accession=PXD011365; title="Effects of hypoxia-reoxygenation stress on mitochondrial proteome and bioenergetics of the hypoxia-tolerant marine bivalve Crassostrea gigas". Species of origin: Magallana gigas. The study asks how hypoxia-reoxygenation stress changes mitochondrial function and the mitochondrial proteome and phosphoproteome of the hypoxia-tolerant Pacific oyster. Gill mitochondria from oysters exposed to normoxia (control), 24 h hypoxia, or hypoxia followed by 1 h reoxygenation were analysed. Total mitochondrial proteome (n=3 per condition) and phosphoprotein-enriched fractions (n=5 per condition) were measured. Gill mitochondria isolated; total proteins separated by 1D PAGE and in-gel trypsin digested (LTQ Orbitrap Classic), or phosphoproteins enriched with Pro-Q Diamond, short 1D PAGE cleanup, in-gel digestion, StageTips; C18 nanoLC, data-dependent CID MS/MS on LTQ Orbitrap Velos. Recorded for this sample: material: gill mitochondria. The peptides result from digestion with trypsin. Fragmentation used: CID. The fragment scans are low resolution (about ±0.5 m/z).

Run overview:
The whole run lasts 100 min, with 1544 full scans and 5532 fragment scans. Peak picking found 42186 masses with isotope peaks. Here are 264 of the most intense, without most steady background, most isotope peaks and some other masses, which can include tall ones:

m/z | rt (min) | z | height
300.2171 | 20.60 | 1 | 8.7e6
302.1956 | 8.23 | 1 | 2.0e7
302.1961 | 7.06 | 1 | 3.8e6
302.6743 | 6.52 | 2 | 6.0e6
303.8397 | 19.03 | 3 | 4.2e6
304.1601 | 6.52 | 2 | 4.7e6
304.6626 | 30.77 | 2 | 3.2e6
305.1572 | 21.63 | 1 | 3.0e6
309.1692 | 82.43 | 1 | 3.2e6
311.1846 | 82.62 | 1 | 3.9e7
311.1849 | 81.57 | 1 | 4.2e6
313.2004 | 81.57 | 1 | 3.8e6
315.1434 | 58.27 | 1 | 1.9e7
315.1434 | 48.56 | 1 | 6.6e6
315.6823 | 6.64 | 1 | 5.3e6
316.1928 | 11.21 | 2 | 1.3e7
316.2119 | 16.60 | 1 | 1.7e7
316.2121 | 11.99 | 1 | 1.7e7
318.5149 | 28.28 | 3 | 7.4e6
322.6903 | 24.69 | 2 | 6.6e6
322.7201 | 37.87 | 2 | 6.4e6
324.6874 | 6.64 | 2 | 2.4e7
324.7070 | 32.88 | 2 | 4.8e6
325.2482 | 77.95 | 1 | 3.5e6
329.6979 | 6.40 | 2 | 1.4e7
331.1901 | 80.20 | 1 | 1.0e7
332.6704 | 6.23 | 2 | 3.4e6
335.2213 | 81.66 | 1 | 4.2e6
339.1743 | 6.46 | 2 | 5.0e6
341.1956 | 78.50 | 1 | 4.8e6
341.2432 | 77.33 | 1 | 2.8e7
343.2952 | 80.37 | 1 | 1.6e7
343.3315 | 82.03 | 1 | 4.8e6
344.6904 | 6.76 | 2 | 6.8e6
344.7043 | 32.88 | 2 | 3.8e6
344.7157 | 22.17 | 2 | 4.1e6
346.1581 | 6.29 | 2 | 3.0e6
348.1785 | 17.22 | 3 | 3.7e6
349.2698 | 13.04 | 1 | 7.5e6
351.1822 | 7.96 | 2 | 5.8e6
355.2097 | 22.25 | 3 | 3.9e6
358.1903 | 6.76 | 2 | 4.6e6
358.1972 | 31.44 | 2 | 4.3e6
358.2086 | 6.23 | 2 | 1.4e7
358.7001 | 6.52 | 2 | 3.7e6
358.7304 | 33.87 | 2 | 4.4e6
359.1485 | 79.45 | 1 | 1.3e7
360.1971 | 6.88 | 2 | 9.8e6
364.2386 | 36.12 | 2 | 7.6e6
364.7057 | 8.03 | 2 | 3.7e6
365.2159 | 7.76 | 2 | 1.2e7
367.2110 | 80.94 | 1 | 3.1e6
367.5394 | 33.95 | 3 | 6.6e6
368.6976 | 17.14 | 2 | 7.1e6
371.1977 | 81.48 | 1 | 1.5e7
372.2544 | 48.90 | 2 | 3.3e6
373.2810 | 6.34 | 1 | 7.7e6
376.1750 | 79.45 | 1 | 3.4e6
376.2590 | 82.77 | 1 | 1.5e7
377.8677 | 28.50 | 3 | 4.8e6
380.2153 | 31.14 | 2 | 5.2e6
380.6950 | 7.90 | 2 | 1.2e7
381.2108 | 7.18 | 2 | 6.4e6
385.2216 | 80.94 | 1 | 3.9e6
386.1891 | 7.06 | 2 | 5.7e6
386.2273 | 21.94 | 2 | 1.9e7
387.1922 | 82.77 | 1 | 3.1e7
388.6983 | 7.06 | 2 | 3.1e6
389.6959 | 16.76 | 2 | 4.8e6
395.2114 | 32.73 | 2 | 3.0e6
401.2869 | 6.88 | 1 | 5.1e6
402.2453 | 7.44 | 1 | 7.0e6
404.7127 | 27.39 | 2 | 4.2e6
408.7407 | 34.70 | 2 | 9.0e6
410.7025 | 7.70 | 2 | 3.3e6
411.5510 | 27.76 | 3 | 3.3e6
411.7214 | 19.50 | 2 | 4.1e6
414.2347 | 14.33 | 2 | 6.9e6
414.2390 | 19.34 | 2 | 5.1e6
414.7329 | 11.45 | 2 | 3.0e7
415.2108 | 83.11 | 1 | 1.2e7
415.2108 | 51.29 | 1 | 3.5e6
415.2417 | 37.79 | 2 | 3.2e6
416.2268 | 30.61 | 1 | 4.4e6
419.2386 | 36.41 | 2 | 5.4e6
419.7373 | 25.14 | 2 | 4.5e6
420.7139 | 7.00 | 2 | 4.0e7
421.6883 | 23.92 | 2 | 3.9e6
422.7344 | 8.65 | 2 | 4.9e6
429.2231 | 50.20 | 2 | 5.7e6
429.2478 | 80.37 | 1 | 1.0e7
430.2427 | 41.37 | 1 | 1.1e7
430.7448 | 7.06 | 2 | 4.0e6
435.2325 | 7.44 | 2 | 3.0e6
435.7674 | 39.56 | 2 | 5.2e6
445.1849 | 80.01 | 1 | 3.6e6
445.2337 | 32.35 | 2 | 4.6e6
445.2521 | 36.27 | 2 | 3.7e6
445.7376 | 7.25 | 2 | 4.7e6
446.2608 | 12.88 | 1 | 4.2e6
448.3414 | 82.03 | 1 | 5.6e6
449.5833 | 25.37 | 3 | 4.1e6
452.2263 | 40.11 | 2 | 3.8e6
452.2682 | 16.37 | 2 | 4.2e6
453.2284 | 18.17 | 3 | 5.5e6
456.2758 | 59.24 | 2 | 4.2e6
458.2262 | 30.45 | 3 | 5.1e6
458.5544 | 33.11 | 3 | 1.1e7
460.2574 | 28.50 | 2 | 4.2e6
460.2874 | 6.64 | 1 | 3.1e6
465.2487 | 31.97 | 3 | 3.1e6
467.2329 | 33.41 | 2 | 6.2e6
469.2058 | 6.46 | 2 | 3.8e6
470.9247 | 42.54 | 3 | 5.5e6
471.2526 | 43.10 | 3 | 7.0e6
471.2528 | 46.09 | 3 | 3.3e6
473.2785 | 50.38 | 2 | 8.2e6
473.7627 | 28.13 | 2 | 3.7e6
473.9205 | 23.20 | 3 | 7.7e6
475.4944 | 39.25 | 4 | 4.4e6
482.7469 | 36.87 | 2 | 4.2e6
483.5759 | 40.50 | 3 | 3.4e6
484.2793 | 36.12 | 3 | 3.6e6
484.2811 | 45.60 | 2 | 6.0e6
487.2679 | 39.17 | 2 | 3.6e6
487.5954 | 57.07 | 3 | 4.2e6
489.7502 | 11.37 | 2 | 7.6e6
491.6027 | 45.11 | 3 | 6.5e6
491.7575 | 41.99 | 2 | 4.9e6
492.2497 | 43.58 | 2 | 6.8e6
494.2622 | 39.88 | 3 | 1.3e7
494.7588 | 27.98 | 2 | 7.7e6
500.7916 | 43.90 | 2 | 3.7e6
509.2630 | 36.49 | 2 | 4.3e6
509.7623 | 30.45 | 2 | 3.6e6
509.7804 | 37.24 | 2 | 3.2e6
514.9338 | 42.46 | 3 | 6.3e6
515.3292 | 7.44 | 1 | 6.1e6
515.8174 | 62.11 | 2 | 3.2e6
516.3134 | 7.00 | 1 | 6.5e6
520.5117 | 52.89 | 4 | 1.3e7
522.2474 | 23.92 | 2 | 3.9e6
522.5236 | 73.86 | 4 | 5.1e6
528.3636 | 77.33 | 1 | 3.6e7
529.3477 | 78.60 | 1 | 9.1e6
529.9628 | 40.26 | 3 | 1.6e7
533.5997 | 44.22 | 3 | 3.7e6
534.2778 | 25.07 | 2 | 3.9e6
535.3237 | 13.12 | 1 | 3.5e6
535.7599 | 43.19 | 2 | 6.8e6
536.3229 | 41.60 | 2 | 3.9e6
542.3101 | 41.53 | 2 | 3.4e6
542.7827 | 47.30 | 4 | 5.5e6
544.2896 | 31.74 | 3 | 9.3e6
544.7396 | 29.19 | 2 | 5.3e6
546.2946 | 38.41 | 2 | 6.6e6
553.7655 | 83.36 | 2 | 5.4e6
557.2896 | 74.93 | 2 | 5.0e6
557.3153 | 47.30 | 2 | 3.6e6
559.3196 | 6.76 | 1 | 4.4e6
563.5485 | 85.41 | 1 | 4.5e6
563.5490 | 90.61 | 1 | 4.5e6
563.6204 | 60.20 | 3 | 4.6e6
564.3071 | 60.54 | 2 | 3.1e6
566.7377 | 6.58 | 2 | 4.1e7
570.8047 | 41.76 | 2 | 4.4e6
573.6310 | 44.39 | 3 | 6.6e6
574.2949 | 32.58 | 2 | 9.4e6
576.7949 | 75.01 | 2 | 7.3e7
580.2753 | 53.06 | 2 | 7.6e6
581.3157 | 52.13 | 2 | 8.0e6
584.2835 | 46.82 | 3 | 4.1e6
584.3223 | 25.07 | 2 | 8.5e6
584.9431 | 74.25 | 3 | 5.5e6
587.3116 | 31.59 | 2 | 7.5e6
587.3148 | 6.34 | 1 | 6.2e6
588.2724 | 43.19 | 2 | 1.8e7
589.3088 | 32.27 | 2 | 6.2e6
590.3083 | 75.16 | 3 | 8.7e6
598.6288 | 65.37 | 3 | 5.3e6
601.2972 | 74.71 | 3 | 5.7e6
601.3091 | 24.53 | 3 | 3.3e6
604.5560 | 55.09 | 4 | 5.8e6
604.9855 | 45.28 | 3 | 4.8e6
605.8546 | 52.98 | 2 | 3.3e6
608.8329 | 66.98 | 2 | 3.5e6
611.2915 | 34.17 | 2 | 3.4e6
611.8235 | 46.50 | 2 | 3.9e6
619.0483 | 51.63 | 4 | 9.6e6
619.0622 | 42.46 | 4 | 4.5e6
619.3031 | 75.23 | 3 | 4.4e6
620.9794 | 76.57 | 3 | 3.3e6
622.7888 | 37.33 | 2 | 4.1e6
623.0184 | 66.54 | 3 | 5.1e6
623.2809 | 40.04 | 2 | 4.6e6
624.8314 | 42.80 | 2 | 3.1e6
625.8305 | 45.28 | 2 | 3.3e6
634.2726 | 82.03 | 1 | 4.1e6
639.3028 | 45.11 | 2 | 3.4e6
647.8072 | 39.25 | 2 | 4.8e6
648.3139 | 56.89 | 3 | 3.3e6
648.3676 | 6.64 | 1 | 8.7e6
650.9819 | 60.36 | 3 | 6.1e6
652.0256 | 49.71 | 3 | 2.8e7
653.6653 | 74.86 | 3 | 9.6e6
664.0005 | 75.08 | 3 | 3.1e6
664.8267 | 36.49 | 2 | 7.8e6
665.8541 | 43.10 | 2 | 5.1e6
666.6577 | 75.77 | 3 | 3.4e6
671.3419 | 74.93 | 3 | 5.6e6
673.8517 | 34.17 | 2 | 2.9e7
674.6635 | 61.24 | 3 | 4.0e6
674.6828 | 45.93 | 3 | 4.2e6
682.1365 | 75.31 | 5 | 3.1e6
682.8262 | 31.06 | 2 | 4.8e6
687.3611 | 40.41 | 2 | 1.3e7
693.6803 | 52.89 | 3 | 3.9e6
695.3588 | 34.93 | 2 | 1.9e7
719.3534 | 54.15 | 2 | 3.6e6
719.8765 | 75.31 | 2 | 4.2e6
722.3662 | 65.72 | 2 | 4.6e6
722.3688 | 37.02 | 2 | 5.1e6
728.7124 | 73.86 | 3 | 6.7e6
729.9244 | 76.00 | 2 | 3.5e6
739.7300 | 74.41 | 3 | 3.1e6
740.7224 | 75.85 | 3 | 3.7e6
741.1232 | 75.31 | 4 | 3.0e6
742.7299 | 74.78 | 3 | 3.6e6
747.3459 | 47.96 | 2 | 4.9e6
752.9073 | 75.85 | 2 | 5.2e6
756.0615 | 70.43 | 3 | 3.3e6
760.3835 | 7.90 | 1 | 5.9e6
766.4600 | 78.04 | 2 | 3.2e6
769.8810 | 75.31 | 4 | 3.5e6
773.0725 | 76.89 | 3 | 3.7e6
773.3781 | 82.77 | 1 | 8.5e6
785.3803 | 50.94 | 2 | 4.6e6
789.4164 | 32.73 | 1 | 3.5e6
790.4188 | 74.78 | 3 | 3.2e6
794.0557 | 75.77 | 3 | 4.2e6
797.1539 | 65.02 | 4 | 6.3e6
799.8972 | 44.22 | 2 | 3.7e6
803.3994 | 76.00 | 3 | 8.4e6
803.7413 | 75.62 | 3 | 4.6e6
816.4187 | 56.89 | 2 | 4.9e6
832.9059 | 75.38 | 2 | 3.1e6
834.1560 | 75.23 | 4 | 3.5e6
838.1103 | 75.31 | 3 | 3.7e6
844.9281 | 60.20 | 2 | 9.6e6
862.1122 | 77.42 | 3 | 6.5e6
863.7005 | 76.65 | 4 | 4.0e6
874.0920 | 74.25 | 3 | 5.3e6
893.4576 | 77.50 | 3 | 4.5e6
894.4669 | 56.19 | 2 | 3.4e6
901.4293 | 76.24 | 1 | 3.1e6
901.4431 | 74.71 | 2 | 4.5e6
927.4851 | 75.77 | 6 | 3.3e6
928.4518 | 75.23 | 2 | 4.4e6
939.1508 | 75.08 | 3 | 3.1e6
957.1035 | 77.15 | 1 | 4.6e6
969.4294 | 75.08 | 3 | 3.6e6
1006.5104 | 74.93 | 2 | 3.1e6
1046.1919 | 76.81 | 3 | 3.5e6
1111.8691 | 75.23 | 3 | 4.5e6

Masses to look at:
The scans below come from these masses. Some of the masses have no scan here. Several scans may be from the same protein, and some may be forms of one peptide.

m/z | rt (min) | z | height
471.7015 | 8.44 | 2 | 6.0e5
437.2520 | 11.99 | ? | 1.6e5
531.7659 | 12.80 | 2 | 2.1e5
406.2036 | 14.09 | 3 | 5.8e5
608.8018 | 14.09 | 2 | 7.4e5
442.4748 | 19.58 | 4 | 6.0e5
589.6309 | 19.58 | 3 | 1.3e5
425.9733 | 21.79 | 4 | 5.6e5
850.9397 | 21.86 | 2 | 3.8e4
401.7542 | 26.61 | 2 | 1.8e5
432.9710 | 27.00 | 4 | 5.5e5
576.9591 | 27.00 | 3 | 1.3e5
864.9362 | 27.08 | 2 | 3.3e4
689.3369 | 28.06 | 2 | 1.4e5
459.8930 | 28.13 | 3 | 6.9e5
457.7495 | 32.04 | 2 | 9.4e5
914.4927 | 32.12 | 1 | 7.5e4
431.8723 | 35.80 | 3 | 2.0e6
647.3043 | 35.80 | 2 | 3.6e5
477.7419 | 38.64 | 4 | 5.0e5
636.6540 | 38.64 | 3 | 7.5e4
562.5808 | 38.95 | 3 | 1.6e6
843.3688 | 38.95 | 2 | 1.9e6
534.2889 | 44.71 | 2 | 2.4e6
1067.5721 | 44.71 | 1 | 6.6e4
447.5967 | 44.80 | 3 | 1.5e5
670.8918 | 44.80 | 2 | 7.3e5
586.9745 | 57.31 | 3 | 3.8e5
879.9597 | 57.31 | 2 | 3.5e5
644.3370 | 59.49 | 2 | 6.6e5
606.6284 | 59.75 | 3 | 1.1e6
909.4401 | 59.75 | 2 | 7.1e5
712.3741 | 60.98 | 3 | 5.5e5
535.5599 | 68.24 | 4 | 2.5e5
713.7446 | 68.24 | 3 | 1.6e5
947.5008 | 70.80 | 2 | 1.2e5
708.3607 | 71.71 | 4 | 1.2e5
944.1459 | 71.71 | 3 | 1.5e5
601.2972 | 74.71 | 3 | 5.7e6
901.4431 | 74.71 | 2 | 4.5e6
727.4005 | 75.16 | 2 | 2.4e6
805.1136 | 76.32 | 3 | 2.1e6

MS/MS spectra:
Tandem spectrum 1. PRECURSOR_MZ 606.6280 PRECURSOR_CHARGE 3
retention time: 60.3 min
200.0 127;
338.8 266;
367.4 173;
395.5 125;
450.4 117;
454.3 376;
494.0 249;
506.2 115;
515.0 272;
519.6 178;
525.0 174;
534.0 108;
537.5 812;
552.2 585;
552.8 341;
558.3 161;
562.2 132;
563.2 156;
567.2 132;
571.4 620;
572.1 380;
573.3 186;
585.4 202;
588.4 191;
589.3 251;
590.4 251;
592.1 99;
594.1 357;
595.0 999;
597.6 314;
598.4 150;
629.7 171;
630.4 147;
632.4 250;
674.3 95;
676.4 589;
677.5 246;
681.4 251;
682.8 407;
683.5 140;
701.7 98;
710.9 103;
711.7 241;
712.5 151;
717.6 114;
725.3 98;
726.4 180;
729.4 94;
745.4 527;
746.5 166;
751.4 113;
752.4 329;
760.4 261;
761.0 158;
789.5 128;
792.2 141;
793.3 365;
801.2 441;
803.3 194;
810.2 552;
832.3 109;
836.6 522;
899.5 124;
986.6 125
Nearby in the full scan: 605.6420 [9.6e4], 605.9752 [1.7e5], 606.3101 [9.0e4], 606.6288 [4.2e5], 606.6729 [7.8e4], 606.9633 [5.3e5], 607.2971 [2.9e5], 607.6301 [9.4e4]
Marked peaks:
- y10^2+, 537.5
- y15^2+, 810.2
- b7, 745.4
- b16^2+, 836.6
- b13^2+, 682.8
- y4, 454.3
- y11^2+, 594.1
- y7, 752.4
- y14^2+, 760.4
- y6, 681.4
- b6, 632.4
- y9^2+, 494.0
- b14^2+, 726.4
- b7 isotope, 746.5
- y5, 567.2
- y9, 986.6
- y8, 899.5
- y8^2+, 450.4
- b10^2+, 534.0
Leading candidate: AQVFDALSSM(ox)ANISGYK
ID confidence: very high, 99%
Protein: NAD(P) transhydrogenase, mitochondrial (CGI_10012611, K1QU53, Magallana gigas)

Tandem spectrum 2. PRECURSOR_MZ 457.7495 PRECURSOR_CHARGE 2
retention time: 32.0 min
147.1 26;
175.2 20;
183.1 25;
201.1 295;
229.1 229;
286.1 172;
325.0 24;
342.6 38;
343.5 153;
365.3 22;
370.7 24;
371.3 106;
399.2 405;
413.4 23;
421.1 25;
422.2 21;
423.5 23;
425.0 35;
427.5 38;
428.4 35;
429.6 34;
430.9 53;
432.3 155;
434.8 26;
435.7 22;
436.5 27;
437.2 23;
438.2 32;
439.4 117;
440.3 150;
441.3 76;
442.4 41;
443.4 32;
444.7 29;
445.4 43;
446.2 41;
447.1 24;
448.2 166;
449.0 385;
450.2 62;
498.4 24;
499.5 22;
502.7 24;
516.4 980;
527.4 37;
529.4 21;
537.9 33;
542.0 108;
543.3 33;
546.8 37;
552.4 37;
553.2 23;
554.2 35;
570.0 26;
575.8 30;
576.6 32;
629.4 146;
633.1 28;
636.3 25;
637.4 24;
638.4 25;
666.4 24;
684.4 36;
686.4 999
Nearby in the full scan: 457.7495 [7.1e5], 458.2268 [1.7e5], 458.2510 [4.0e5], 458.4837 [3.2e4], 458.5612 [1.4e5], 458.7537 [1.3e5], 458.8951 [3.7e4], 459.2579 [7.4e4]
Marked peaks:
- y7, 686.4
- y5, 516.4
- b4, 399.2
- parent-18^2+, 449.0
- a2, 201.1
- b2, 229.1
- b3, 286.1
- y6, 629.4
- y1, 147.1
- b7-18, 636.3
Leading candidate: DLGLGPTNK
ID confidence: very high, 99%
Protein: aldehyde dehydrogenase (NAD(+)) (CGI_10015523, K1RNB6, Magallana gigas)

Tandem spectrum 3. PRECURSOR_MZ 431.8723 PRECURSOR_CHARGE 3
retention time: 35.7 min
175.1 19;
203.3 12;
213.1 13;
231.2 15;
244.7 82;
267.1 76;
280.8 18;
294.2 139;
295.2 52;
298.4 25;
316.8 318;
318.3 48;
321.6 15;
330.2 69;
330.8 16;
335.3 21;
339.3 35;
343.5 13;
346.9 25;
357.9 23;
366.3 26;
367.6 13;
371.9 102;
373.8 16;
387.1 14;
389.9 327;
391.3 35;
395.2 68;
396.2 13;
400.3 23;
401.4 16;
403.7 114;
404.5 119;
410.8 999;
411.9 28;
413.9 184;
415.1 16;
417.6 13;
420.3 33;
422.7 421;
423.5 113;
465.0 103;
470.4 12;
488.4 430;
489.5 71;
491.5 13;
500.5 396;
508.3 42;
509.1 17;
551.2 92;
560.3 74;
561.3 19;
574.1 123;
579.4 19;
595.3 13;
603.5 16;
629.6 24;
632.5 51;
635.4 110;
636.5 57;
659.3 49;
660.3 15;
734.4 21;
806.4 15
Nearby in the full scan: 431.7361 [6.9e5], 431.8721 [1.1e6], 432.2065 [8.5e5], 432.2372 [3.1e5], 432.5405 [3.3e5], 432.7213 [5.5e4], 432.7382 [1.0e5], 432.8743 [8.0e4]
Marked peaks:
- y4, 488.4
- y9^2+, 500.5
- y10^2+, 574.1
- b7^2+, 403.7
- y5, 635.4
- y8^2+, 465.0
- b10-18^2+, 551.2
- y4^2+, 244.7
- y4 isotope, 489.5
- b6^2+, 330.2
- y5 isotope, 636.5
- b6, 659.3
- y5^2+, 318.3
- y3, 391.3
- b3, 366.3
- y6, 734.4
- b6 isotope, 660.3
Leading candidate: M(ox)FAGHVFPSER
ID confidence: very high, 99%
Protein: aldehyde dehydrogenase (NAD(+)) (CGI_10015523, K1RNB6, Magallana gigas)

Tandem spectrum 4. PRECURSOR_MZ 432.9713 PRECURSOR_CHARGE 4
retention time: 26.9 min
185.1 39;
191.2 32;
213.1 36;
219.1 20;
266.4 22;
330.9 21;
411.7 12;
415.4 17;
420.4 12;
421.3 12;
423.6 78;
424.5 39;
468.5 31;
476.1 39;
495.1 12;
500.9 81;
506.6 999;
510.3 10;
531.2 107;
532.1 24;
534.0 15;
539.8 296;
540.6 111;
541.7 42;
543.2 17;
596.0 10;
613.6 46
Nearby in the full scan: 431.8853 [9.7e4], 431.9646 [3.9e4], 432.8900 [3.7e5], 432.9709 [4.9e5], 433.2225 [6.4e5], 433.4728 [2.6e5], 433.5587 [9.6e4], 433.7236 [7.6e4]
Marked peaks:
- y13^3+, 506.6
- y9^2+, 540.6
- y4, 531.2
- a2, 185.1
- b2, 213.1
- y4 isotope, 532.1
- y4^2+, 266.4
- y5^2+, 330.9
Leading candidate: LVNANHYAADEVREK
ID confidence: high, 90%
Protein: Spectrin alpha chain (CGI_10025721, K1R401, Magallana gigas)

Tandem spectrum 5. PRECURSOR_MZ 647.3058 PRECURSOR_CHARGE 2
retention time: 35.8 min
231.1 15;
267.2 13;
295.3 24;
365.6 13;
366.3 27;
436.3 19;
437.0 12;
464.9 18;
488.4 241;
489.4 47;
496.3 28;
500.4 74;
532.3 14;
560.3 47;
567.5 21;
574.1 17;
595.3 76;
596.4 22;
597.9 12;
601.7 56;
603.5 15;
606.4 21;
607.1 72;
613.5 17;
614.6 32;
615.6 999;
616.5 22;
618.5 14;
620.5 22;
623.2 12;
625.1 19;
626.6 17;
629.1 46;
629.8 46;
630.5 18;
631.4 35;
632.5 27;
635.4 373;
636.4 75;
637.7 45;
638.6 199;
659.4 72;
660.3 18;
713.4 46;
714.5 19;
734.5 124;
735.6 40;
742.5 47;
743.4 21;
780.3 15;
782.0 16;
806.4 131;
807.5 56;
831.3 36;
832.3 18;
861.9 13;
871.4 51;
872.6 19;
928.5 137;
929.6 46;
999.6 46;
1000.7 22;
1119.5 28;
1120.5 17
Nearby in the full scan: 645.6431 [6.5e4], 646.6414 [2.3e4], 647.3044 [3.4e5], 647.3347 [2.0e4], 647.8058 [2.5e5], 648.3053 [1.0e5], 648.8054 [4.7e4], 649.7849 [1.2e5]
Same neutral mass as scan 3, in a different charge state and at about the same time. Recurring here: that scan's b3, b6, y4, y5, y6 and y9^2+.
Marked peaks:
- y5, 635.4
- y4, 488.4
- parent-18^2+, 638.6
- y8, 928.5
- b7, 806.4
- y6, 734.5
- y5 isotope, 636.4
- y9^2+, 500.4
- b6, 659.4
- b7 isotope, 807.5
- y7, 871.4
- b5, 560.3
- y4 isotope, 489.4
- y8 isotope, 929.6
- y9, 999.6
- y6 isotope, 735.6
- a6, 631.4
- b10, 1119.5
- b3, 366.3
- b2, 295.3
- y9 isotope, 1000.7
- y7 isotope, 872.6
- b6 isotope, 660.3
- b10 isotope, 1120.5
Leading candidate: M(ox)FAGHVFPSER
ID confidence: very high, 99%
Protein: aldehyde dehydrogenase (NAD(+)) (CGI_10015523, K1RNB6, Magallana gigas)

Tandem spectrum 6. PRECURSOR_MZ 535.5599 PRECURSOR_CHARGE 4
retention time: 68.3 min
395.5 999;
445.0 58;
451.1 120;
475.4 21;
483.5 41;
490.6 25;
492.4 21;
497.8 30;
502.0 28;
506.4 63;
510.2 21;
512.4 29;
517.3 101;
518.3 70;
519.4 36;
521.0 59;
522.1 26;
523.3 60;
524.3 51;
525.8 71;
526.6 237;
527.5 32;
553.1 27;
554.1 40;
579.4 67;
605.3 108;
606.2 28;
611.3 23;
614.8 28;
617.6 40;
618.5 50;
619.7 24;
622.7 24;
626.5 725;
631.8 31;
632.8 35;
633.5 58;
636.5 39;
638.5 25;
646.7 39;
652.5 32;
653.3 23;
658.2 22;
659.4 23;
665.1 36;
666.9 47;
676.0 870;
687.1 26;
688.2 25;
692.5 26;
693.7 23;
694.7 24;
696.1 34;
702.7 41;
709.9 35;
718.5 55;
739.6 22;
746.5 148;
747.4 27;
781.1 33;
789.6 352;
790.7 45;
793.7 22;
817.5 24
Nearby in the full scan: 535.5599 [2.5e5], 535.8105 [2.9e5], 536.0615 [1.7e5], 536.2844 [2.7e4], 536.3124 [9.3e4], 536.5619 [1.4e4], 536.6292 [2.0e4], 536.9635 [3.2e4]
Marked peaks:
- y7^2+, 395.5
- b12^2+, 676.0
- b11^2+, 626.5
- y7, 789.6
- b7, 746.5
- b12^3+, 451.1
- a6, 605.3
- b5-17, 517.3
- y5, 579.4
- y7 isotope, 790.7
- b7 isotope, 747.4
- y6, 692.5
Leading candidate: HDAPIVLKETFVPIVYAVK
ID confidence: very high, 99%
Protein: aldehyde dehydrogenase (NAD(+)) (CGI_10015523, K1RNB6, Magallana gigas)

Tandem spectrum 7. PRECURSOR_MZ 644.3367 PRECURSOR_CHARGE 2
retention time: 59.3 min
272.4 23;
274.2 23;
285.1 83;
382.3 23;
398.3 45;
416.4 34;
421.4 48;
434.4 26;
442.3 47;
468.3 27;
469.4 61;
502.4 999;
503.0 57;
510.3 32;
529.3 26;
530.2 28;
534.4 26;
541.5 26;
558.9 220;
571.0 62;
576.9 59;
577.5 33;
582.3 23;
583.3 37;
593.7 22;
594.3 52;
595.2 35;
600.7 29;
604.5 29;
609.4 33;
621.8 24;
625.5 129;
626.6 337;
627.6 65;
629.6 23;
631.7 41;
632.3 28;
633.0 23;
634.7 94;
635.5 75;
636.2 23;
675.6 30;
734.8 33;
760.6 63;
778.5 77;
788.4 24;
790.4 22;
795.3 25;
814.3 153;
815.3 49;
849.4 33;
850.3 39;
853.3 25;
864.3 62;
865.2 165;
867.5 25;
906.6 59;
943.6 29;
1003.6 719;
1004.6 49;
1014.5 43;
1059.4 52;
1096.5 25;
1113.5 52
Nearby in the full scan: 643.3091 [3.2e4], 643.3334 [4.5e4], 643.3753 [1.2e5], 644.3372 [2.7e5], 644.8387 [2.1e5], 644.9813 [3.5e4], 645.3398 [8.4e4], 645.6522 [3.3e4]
Marked peaks:
- y9^2+, 502.4
- y9, 1003.6
- y10^2+, 558.9
- b3, 285.1
- y6, 778.5
- y6-18, 760.6
- y8, 906.6
- b11, 1113.5
- y9 isotope, 1004.6
- b10, 1014.5
- b6, 510.3
- y4, 534.4
- b9, 867.5
- b11-17, 1096.5
- y2, 274.2
- b4, 382.3
Leading candidate: GNLPGAEDLFVR
ID confidence: very high, 99%
Protein: Clathrin heavy chain (A0A8W8KCV2, Magallana gigas)

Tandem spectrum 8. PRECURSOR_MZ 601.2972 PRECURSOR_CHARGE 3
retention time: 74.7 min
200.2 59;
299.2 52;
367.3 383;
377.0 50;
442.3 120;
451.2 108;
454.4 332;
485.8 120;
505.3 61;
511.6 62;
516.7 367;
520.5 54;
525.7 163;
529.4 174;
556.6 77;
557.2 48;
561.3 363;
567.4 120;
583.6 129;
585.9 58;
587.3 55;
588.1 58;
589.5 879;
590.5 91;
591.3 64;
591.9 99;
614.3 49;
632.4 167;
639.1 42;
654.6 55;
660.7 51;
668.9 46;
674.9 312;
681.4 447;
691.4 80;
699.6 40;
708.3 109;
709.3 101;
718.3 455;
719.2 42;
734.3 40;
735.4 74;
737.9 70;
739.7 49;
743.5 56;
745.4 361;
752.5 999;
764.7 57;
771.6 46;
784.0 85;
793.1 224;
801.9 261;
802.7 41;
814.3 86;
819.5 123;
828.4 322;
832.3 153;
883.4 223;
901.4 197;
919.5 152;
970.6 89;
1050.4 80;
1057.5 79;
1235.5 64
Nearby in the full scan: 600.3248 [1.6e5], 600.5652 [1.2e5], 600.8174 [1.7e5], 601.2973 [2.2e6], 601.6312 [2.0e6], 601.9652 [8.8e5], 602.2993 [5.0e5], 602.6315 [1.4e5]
Compared with scan 1, the neutral mass is about 15.99 Da lighter. Shared peaks include scan 1's b6, b7, y4, y5, y6 and y7. Shifted by that mass, divided by the ion's charge: scan 1's b10^2+ to 525.7, b13^2+ to 674.9, b14^2+ to 718.3, b16^2+ to 828.4, y8 to 883.4.
Marked peaks:
- y7, 752.5
- b14^2+, 718.3
- y6, 681.4
- y3, 367.3
- b10-18^2+, 516.7
- b5 or b11^2+, 561.3
- b7, 745.4
- y4, 454.4
- b16^2+, 828.4
- b13^2+, 674.9
- y15^2+, 801.9
- y15-18^2+, 793.1
- y8, 883.4
- y10^2+, 529.4
- b6, 632.4
- b10^2+, 525.7
- b8, 832.3
- b9, 919.5
- b16-18^2+, 819.5
- y5, 567.4
- y8^2+, 442.3
- y9^2+, 485.8
- b9-18^2+, 451.2
- y9, 970.6
- b10, 1050.4
- y10, 1057.5
- y7-17, 735.4
- b15-18^2+, 737.9
- b2, 200.2
- y11^2+, 585.9
- y14-18^2+, 743.5
- b3, 299.2
- y7^2+, 377.0
- b6-18, 614.3
Leading candidate: AQVFDALSSMANISGYK
ID confidence: very high, 99%
Protein: NAD(P) transhydrogenase, mitochondrial (CGI_10012611, K1QU53, Magallana gigas)

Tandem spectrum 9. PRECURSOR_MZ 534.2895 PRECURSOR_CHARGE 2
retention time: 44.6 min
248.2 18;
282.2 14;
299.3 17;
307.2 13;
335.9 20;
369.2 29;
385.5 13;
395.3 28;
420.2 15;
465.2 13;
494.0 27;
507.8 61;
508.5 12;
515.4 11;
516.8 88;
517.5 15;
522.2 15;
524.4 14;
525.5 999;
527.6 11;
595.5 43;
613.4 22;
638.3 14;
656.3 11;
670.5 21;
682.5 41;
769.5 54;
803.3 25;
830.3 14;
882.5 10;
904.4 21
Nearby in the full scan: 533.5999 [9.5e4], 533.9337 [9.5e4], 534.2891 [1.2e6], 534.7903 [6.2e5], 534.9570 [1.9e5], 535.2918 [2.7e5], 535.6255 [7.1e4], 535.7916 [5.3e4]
Marked peaks:
- parent-18^2+, 525.5
- y7, 769.5
- y5, 595.5
- y6, 682.5
- b4-17, 369.2
- y3, 395.3
- y2, 248.2
Leading candidate: QGLSSSLFTK
ID confidence: very high, 99%
Protein: aldehyde dehydrogenase (NAD(+)) (CGI_10015523, K1RNB6, Magallana gigas)

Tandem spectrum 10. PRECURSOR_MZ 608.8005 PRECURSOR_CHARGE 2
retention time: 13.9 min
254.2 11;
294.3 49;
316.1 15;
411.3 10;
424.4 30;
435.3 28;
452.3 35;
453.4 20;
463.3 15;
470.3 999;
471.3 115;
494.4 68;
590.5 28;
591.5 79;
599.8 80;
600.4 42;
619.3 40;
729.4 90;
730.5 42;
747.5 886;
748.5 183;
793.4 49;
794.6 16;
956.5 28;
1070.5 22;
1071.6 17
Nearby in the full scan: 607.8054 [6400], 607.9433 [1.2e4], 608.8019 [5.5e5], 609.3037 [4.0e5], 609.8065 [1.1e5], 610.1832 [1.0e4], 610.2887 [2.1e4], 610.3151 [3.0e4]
Marked peaks:
- b4, 470.3
- y6, 747.5
- y6 isotope, 748.5
- b4 isotope, 471.3
- y6-18, 729.4
- parent-18^2+, 599.8
- b7, 793.4
- b4-18, 452.3
- y3, 424.4
- b8, 956.5
- b9, 1070.5
- b9 isotope, 1071.6
- b7 isotope, 794.6
- b2, 254.2
Leading candidate: RPTDPPEYNK
ID confidence: very high, 99%
Protein: NAD(P) transhydrogenase, mitochondrial (CGI_10012611, K1QU53, Magallana gigas)

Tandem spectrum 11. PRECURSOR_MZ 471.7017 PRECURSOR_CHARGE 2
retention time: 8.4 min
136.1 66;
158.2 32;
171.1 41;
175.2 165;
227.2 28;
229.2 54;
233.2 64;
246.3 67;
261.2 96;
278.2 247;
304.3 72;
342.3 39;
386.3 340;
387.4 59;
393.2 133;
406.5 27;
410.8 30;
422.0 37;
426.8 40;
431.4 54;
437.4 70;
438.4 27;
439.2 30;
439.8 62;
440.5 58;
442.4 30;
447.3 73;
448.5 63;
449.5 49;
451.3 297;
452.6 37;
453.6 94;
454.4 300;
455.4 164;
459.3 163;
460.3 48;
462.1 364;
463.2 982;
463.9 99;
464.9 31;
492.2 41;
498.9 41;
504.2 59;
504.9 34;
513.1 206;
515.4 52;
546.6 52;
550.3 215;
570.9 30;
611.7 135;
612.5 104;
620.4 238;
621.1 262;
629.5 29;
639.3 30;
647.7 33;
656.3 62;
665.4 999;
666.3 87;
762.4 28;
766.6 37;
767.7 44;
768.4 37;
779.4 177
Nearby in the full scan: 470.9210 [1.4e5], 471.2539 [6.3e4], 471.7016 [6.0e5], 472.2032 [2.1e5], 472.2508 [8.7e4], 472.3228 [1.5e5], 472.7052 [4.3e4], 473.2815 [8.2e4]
Marked peaks:
- y5, 665.4
- parent-18^2+, 463.2
- y3, 451.3
- b2, 278.2
- y4, 550.3
- y6, 779.4
- y1, 175.2
- b3, 393.2
- b2-17, 261.2
- y5 isotope, 666.3
- y2, 304.3
- b4, 492.2
- b6, 768.4
- y1-17, 158.2
- b5, 639.3
- y6-17, 762.4
Leading candidate: YNDVM(ox)ER
ID confidence: very high, 99%
Protein: Spectrin alpha chain (CGI_10025721, K1R401, Magallana gigas)

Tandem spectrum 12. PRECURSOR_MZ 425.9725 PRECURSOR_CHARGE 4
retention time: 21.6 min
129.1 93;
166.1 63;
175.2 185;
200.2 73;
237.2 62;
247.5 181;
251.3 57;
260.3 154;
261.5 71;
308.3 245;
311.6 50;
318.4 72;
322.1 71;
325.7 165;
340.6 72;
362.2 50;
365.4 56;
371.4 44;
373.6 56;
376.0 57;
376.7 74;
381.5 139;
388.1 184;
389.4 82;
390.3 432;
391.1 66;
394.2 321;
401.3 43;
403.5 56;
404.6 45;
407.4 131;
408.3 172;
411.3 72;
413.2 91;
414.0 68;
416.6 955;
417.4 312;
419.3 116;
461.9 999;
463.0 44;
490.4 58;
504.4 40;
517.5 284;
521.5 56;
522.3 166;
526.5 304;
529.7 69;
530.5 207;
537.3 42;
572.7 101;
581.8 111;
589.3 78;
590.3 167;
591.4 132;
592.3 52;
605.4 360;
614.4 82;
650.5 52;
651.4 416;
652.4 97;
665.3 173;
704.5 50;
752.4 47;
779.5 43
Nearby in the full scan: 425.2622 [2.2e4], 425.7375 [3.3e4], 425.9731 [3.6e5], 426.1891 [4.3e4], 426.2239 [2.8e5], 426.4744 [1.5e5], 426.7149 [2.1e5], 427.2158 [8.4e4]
Marked peaks:
- y9^2+, 461.9
- b7^2+, 390.3
- y11^3+, 394.2
- y10^2+, 526.5
- y10-18^2+, 517.5
- y9^3+, 308.3
- y11^2+, 590.3
- b5, 522.3
- b6^2+, 325.7
- y1-18, 129.1
- y8^2+, 413.2
- b2, 237.2
- b7, 779.5
Leading candidate: VHEGVQEPATHNALAK
ID confidence: high, 90%
Protein: Clathrin heavy chain (A0A8W8KCV2, Magallana gigas)

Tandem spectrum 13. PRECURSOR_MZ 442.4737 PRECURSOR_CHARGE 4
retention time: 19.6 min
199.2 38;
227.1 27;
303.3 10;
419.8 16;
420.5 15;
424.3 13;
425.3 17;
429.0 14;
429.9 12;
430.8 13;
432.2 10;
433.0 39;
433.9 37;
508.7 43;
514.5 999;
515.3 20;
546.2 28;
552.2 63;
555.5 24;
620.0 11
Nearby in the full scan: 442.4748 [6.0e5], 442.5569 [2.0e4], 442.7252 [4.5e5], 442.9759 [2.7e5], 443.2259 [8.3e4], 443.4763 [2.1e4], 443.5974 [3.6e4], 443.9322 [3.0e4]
Marked peaks:
- y13^3+, 514.5
- y14^3+, 552.2
- y8^2+, 508.7
- a2, 199.2
- b2, 227.1
Leading candidate: LISEGNHNKDNIEQR
ID confidence: high, 90%
Protein: Spectrin alpha chain (CGI_10025721, K1R401, Magallana gigas)

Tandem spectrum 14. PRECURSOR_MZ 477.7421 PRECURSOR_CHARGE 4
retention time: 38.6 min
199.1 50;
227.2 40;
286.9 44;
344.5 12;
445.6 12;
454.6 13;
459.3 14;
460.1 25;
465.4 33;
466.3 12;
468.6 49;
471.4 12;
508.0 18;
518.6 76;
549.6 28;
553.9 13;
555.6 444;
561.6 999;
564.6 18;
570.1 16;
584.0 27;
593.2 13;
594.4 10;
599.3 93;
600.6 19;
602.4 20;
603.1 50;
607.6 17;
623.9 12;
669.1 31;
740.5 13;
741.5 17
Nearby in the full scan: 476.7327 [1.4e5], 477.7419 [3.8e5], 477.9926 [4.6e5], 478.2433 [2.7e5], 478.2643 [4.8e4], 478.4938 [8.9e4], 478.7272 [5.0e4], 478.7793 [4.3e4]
Marked peaks:
- y14^3+, 561.6
- y15^3+, 599.3
- a2, 199.1
- b2, 227.2
Leading candidate: LIESEHYAYDDVAVKR
ID confidence: high, 90%
Protein: Spectrin alpha chain (CGI_10025721, K1R401, Magallana gigas)

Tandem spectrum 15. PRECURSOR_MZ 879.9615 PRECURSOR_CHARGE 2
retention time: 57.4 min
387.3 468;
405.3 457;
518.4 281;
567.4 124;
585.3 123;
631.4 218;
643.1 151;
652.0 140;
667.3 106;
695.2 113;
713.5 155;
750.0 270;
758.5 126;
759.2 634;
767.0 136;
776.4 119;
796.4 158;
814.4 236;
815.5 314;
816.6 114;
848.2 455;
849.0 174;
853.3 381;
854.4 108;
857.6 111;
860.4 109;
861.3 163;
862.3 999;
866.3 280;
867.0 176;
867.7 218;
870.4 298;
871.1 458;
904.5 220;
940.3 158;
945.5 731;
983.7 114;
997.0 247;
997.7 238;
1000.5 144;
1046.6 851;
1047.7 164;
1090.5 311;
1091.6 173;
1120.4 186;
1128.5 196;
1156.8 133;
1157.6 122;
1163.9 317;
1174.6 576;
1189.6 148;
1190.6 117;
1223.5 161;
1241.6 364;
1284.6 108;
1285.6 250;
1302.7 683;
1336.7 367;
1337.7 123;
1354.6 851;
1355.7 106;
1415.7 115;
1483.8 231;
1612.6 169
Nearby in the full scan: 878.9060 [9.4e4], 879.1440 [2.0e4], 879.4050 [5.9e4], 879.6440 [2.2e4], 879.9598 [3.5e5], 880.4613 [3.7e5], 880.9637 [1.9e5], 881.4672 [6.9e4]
Marked peaks:
- y9, 1046.6
- b12, 1354.6
- y8, 945.5
- y11, 1302.7
- y13^2+ or y6, 759.2
- y10, 1174.6
- parent-18^2+, 871.1
- y3, 405.3
- b12-18, 1336.7
- b11, 1241.6
- y4, 518.4
- y11-17, 1285.6
- b7, 814.4
- b13, 1483.8
- y5, 631.4
- b10, 1128.5
- y9 isotope, 1047.7
- b7-18, 796.4
- b6, 713.5
- b9, 1000.5
- y11^2+, 652.0
- b5-18, 567.4
- b5, 585.3
- y12, 1415.7
- b6-18, 695.2
- y11-18, 1284.6
- b12 isotope, 1355.7
Leading candidate: IETIQQTGEQLIEEK
ID confidence: very high, 99%
Protein: Spectrin alpha chain (CGI_10025721, K1R401, Magallana gigas)

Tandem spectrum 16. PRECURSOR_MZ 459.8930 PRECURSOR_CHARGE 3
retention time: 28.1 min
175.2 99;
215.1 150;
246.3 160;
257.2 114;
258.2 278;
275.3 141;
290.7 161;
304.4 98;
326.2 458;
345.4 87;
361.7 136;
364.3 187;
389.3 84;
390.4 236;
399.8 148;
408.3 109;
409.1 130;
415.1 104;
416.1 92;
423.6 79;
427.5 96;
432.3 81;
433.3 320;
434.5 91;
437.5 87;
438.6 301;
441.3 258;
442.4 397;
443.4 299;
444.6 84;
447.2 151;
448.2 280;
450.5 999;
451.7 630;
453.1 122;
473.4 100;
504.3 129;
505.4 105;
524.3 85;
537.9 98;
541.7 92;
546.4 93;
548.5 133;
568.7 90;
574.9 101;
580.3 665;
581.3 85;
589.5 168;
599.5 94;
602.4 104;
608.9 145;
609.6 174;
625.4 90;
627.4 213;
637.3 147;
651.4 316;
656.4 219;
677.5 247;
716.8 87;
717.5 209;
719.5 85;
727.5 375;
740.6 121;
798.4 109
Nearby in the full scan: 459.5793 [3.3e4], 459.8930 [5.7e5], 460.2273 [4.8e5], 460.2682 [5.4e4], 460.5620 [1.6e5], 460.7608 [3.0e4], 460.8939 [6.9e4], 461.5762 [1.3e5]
Marked peaks:
- y4, 580.3
- y5^2+, 326.2
- b7, 727.5
- y3, 433.3
- y5, 651.4
- y7^2+, 390.4
- b6, 656.4
- b7^2+, 364.3
- b8^2+, 399.8
- y6^2+, 361.7
- y9^2+, 504.3
- b11^2+, 602.4
- b9^2+, 473.4
- y1, 175.2
- b10^2+, 537.9
- y3 isotope, 434.5
- y11^2+, 625.4
- y4 isotope, 581.3
Leading candidate: KIEDLGAAM(ox)EER
ID confidence: very high, 99%
Protein: Spectrin alpha chain (CGI_10025721, K1R401, Magallana gigas)

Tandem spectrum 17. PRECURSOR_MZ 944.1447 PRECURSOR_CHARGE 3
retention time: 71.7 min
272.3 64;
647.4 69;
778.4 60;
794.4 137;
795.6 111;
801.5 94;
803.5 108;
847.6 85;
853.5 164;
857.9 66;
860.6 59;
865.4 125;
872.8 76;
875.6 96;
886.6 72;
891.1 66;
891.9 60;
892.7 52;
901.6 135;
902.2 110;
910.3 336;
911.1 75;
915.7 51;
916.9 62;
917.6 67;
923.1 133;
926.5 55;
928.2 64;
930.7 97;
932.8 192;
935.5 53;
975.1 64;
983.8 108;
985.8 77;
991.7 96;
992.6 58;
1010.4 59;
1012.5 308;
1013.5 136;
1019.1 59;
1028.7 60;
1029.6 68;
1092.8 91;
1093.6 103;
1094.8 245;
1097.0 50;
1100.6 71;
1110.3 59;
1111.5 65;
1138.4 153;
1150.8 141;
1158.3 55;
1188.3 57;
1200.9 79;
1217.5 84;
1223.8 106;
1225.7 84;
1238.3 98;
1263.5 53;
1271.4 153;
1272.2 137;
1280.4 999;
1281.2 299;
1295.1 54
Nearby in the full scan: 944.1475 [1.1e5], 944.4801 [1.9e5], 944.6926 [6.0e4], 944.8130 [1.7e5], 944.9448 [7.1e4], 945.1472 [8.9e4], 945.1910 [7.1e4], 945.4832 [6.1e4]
Marked peaks:
- b22^2+, 1280.4
- b16^2+, 910.3
- y8, 1012.5
- b22-18^2+, 1271.4
- y6, 794.4
- y8 isotope, 1013.5
- y7, 865.4
- b17^2+, 983.8
- b14^2+, 803.5
- b21^2+, 1223.8
- y9-18 or a10, 1093.6
- b19^2+, 1092.8
- y10, 1225.7
- y5, 647.4
- y15^2+, 891.1
- y9, 1111.5
- y2, 272.3
- b15^2+, 860.6
- b18^2+, 1019.1
Leading candidate: QNPELVKQLAEQNLNVFAM(ox)DM(ox)IPR
ID confidence: high, 90%
Protein: NAD(P) transhydrogenase, mitochondrial (CGI_10012611, K1QU53, Magallana gigas)

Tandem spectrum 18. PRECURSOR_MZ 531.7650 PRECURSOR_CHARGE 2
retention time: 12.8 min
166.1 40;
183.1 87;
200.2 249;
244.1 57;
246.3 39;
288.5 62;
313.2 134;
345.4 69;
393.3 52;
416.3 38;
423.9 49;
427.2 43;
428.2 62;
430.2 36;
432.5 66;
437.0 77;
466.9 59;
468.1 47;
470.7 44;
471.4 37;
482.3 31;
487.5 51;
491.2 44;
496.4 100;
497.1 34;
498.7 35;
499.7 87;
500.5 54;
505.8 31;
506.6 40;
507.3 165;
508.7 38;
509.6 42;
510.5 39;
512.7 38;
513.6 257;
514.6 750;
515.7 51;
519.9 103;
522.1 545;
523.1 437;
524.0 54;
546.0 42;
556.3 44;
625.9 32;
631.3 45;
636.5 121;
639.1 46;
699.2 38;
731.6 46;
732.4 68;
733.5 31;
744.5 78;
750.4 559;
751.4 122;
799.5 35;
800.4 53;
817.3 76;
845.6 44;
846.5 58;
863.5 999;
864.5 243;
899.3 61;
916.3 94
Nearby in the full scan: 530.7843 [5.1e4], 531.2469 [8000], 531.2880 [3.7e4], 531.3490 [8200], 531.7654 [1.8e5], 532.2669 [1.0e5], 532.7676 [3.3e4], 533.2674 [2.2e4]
Marked peaks:
- y7, 863.5
- y6, 750.4
- b2, 200.2
- y7 isotope, 864.5
- y4, 507.3
- b3, 313.2
- y6 isotope, 751.4
- y5, 636.5
- y8^2+, 496.4
- b8, 916.3
- b2-17, 183.1
- y6-18, 732.4
- b8-17, 899.3
- y7-17, 846.5
- b7-17, 800.4
- y3, 393.3
- b5, 556.3
- y2, 246.3
- y6-18 isotope, 733.5
Leading candidate: AQLNENM(ox)VK
ID confidence: very high, 99%
Protein: Clathrin heavy chain (A0A8W8KCV2, Magallana gigas)

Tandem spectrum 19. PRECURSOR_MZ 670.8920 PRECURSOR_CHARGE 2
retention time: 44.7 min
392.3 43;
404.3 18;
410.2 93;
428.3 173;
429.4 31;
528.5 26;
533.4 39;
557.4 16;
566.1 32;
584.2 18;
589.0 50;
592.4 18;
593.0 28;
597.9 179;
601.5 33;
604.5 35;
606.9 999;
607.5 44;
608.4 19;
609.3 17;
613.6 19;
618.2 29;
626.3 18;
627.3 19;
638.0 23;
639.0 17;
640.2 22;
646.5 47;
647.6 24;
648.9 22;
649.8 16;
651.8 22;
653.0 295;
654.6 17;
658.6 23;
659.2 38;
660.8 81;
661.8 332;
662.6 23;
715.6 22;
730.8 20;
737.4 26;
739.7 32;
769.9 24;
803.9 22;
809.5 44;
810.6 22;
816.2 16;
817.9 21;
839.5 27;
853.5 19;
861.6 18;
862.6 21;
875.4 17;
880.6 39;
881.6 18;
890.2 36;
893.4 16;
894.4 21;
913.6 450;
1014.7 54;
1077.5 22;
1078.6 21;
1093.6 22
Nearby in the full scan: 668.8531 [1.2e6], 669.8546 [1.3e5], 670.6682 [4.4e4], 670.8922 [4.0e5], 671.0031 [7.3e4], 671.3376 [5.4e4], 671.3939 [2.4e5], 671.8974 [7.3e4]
Marked peaks:
- y12^2+, 606.9
- y9, 913.6
- parent-18^2+, 661.8
- y12-18^2+, 597.9
- b5, 428.3
- b5-18, 410.2
- y10, 1014.7
- y6, 604.5
- b5 isotope, 429.4
- b8, 737.4
- b12, 1093.6
Leading candidate: GAPTTPLVSVAVTK
ID confidence: very high, 99%
Protein: aldehyde dehydrogenase (NAD(+)) (CGI_10015523, K1RNB6, Magallana gigas)

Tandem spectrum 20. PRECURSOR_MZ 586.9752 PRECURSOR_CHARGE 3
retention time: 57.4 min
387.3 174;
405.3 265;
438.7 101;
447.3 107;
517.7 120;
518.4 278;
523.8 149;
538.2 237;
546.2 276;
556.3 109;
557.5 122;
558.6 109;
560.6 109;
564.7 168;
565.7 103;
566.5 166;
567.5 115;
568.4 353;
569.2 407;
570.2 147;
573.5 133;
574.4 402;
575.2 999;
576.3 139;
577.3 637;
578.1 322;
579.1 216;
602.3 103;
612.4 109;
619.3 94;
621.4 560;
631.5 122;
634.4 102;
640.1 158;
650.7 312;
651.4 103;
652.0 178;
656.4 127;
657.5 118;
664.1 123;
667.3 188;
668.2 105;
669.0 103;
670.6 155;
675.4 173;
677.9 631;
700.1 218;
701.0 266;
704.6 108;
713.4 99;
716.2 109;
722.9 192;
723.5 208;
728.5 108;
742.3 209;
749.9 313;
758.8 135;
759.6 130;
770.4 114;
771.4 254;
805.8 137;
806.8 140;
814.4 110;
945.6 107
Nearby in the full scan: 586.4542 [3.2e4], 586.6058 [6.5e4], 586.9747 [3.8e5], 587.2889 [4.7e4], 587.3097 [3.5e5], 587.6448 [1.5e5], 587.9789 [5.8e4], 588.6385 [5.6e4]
Same neutral mass as scan 15, in a different charge state and at about the same time. Shared peaks include scan 15's b6, b7, y3, y4, y5, y8 and y11^2+.
Marked peaks:
- b12^2+, 677.9
- b11^2+, 621.4
- y4, 518.4
- y3, 405.3
- b13^2+ or y6-17, 742.3
- y11^2+, 652.0
- y9^2+, 523.8
- y13^2+, 758.8
- y5, 631.5
- b7, 814.4
- y8, 945.6
- b6, 713.4
Leading candidate: IETIQQTGEQLIEEK
ID confidence: very high, 99%
Protein: Spectrin alpha chain (CGI_10025721, K1R401, Magallana gigas)

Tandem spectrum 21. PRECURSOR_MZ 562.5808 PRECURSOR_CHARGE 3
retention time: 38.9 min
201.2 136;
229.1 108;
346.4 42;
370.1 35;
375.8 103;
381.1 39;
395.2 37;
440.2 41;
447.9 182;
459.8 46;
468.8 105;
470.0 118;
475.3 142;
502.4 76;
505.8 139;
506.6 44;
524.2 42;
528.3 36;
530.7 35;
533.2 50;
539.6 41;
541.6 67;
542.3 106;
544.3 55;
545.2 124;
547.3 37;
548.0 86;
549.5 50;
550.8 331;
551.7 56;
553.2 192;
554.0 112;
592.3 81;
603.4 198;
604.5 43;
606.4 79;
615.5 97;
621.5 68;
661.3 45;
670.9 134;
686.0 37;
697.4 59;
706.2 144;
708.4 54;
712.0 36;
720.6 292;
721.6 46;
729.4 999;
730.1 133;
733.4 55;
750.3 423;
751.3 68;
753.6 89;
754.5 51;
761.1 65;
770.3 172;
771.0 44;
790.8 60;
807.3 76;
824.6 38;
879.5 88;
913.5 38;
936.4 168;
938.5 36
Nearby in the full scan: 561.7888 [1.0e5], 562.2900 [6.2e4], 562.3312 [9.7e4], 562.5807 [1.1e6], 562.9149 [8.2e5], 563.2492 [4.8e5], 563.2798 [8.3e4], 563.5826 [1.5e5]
Marked peaks:
- y12^2+, 729.4
- y6, 750.3
- y5, 603.4
- b13^2+, 770.3
- b8, 936.4
- b12^2+, 706.2
- y4, 475.3
- a2, 201.2
- b11^2+, 670.9
- b2, 229.1
- b9^2+, 542.3
- b8^2+, 468.8
- y6^2+, 375.8
- y7, 879.5
- y9^2+, 548.0
- b5, 592.3
- b10^2+, 606.4
- b7, 807.3
- y6 isotope, 751.3
- y10^2+, 621.5
- y6-17, 733.4
- b6-18, 661.3
- y5 isotope, 604.5
- y7^2+, 440.2
- y11^2+, 686.0
Leading candidate: DISEM(ox)SQEFQEAQK
ID confidence: very high, 99%
Protein: NAD(P) transhydrogenase, mitochondrial (CGI_10012611, K1QU53, Magallana gigas)

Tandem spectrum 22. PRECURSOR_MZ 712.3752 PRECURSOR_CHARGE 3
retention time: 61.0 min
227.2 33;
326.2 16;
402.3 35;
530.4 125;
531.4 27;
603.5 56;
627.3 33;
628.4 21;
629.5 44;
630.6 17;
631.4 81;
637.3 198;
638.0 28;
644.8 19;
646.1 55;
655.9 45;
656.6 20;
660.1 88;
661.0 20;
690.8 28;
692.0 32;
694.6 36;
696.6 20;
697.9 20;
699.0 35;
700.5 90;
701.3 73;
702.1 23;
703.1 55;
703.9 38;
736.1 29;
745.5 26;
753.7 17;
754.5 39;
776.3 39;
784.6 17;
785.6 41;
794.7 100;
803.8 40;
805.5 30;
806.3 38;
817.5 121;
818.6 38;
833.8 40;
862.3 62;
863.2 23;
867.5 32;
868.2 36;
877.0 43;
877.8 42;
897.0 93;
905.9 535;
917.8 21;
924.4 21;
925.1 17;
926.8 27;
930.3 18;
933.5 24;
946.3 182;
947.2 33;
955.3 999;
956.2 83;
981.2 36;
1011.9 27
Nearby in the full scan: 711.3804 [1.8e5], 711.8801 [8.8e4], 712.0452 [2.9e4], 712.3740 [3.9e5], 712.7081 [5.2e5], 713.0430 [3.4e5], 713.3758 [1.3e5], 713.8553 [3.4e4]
Marked peaks:
- y17^2+, 955.3
- y16^2+, 905.9
- y11^2+ or y17^3+, 637.3
- y17-18^2+, 946.3
- y4 or y9^2+, 530.4
- y7, 817.5
- b15-18^2+, 794.7
- b7, 700.5
- b12^2+, 660.1
- y17-18^3+ or y17-17^3+, 631.4
- b11^2+, 603.5
- y5, 629.5
- y15^2+, 877.0
- y7 isotope, 818.6
- b18^2+, 981.2
- y3, 402.3
- b2, 227.2
- y5 isotope, 630.6
Leading candidate: LLVGSDDYGRELTSVQNLR
ID confidence: very high, 99%
Protein: Spectrin alpha chain (CGI_10025721, K1R401, Magallana gigas)

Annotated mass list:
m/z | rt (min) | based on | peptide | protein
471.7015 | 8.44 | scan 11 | YNDVM(ox)ER | Spectrin alpha chain (K1R401)
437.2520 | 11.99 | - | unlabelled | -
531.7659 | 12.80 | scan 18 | AQLNENM(ox)VK | Clathrin heavy chain (A0A8W8KCV2)
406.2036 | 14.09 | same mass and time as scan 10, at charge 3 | RPTDPPEYNK | NAD(P) transhydrogenase, mitochondrial (K1QU53)
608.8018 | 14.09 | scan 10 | RPTDPPEYNK | NAD(P) transhydrogenase, mitochondrial (K1QU53)
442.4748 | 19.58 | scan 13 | LISEGNHNKDNIEQR | Spectrin alpha chain (K1R401)
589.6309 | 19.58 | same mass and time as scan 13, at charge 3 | LISEGNHNKDNIEQR | Spectrin alpha chain (K1R401)
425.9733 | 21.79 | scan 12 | VHEGVQEPATHNALAK | Clathrin heavy chain (A0A8W8KCV2)
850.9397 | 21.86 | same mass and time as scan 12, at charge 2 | VHEGVQEPATHNALAK | Clathrin heavy chain (A0A8W8KCV2)
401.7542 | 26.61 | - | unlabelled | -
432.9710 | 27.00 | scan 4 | LVNANHYAADEVREK | Spectrin alpha chain (K1R401)
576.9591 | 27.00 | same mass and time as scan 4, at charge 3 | LVNANHYAADEVREK | Spectrin alpha chain (K1R401)
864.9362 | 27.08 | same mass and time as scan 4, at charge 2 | LVNANHYAADEVREK | Spectrin alpha chain (K1R401)
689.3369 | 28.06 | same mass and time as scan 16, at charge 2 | KIEDLGAAM(ox)EER | Spectrin alpha chain (K1R401)
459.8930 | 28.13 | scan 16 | KIEDLGAAM(ox)EER | Spectrin alpha chain (K1R401)
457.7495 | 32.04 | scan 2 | DLGLGPTNK | aldehyde dehydrogenase (NAD(+)) (K1RNB6)
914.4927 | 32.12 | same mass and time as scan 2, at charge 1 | DLGLGPTNK | aldehyde dehydrogenase (NAD(+)) (K1RNB6)
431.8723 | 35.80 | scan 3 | M(ox)FAGHVFPSER | aldehyde dehydrogenase (NAD(+)) (K1RNB6)
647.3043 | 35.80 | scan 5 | M(ox)FAGHVFPSER | aldehyde dehydrogenase (NAD(+)) (K1RNB6)
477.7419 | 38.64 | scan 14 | LIESEHYAYDDVAVKR | Spectrin alpha chain (K1R401)
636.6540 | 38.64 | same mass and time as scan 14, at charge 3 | LIESEHYAYDDVAVKR | Spectrin alpha chain (K1R401)
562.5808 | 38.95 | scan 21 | DISEM(ox)SQEFQEAQK | NAD(P) transhydrogenase, mitochondrial (K1QU53)
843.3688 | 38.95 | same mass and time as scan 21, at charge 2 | DISEM(ox)SQEFQEAQK | NAD(P) transhydrogenase, mitochondrial (K1QU53)
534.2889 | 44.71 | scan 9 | QGLSSSLFTK | aldehyde dehydrogenase (NAD(+)) (K1RNB6)
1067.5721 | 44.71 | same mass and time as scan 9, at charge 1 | QGLSSSLFTK | aldehyde dehydrogenase (NAD(+)) (K1RNB6)
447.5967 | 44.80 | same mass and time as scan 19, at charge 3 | GAPTTPLVSVAVTK | aldehyde dehydrogenase (NAD(+)) (K1RNB6)
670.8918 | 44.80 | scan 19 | GAPTTPLVSVAVTK | aldehyde dehydrogenase (NAD(+)) (K1RNB6)
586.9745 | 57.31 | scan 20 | IETIQQTGEQLIEEK | Spectrin alpha chain (K1R401)
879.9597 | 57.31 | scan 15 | IETIQQTGEQLIEEK | Spectrin alpha chain (K1R401)
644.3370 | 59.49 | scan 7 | GNLPGAEDLFVR | Clathrin heavy chain (A0A8W8KCV2)
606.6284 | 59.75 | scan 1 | AQVFDALSSM(ox)ANISGYK | NAD(P) transhydrogenase, mitochondrial (K1QU53)
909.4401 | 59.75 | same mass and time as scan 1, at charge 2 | AQVFDALSSM(ox)ANISGYK | NAD(P) transhydrogenase, mitochondrial (K1QU53)
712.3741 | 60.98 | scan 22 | LLVGSDDYGRELTSVQNLR | Spectrin alpha chain (K1R401)
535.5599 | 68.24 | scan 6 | HDAPIVLKETFVPIVYAVK | aldehyde dehydrogenase (NAD(+)) (K1RNB6)
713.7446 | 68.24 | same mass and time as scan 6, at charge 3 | HDAPIVLKETFVPIVYAVK | aldehyde dehydrogenase (NAD(+)) (K1RNB6)
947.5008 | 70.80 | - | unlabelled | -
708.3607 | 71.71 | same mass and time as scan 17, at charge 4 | QNPELVKQLAEQNLNVFAM(ox)DM(ox)IPR | NAD(P) transhydrogenase, mitochondrial (K1QU53)
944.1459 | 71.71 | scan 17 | QNPELVKQLAEQNLNVFAM(ox)DM(ox)IPR | NAD(P) transhydrogenase, mitochondrial (K1QU53)
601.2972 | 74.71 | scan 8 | AQVFDALSSMANISGYK | NAD(P) transhydrogenase, mitochondrial (K1QU53)
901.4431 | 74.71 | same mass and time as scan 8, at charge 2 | AQVFDALSSMANISGYK | NAD(P) transhydrogenase, mitochondrial (K1QU53)
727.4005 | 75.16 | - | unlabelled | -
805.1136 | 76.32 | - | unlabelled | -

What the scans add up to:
- Scans 1, 8, 10, 17 and 21: 4 peptides of NAD(P) transhydrogenase, mitochondrial (CGI_10012611, K1QU53, Magallana gigas). These scans cover residues 149-172, 176-192, 481-494 and 767-776 of its 1269 residues.
- Scans 2, 3, 5, 6, 9 and 19: 5 peptides of aldehyde dehydrogenase (NAD(+)) (CGI_10015523, K1RNB6, Magallana gigas). These scans cover residues 16-24, 135-145, 191-204, 391-409 and 425-434 of its 511 residues.
- Scans 4, 11, 13, 14, 15, 16, 20 and 22: 7 peptides of Spectrin alpha chain (CGI_10025721, K1R401, Magallana gigas). These scans cover residues 440-454, 546-561, 641-655, 1794-1812, 1945-1959, 2067-2073 and 2267-2278 of its 2475 residues.
- Scans 7, 12 and 18: 3 peptides of Clathrin heavy chain (A0A8W8KCV2, Magallana gigas). These scans cover residues 361-372, 872-887 and 1120-1128 of its 1686 residues.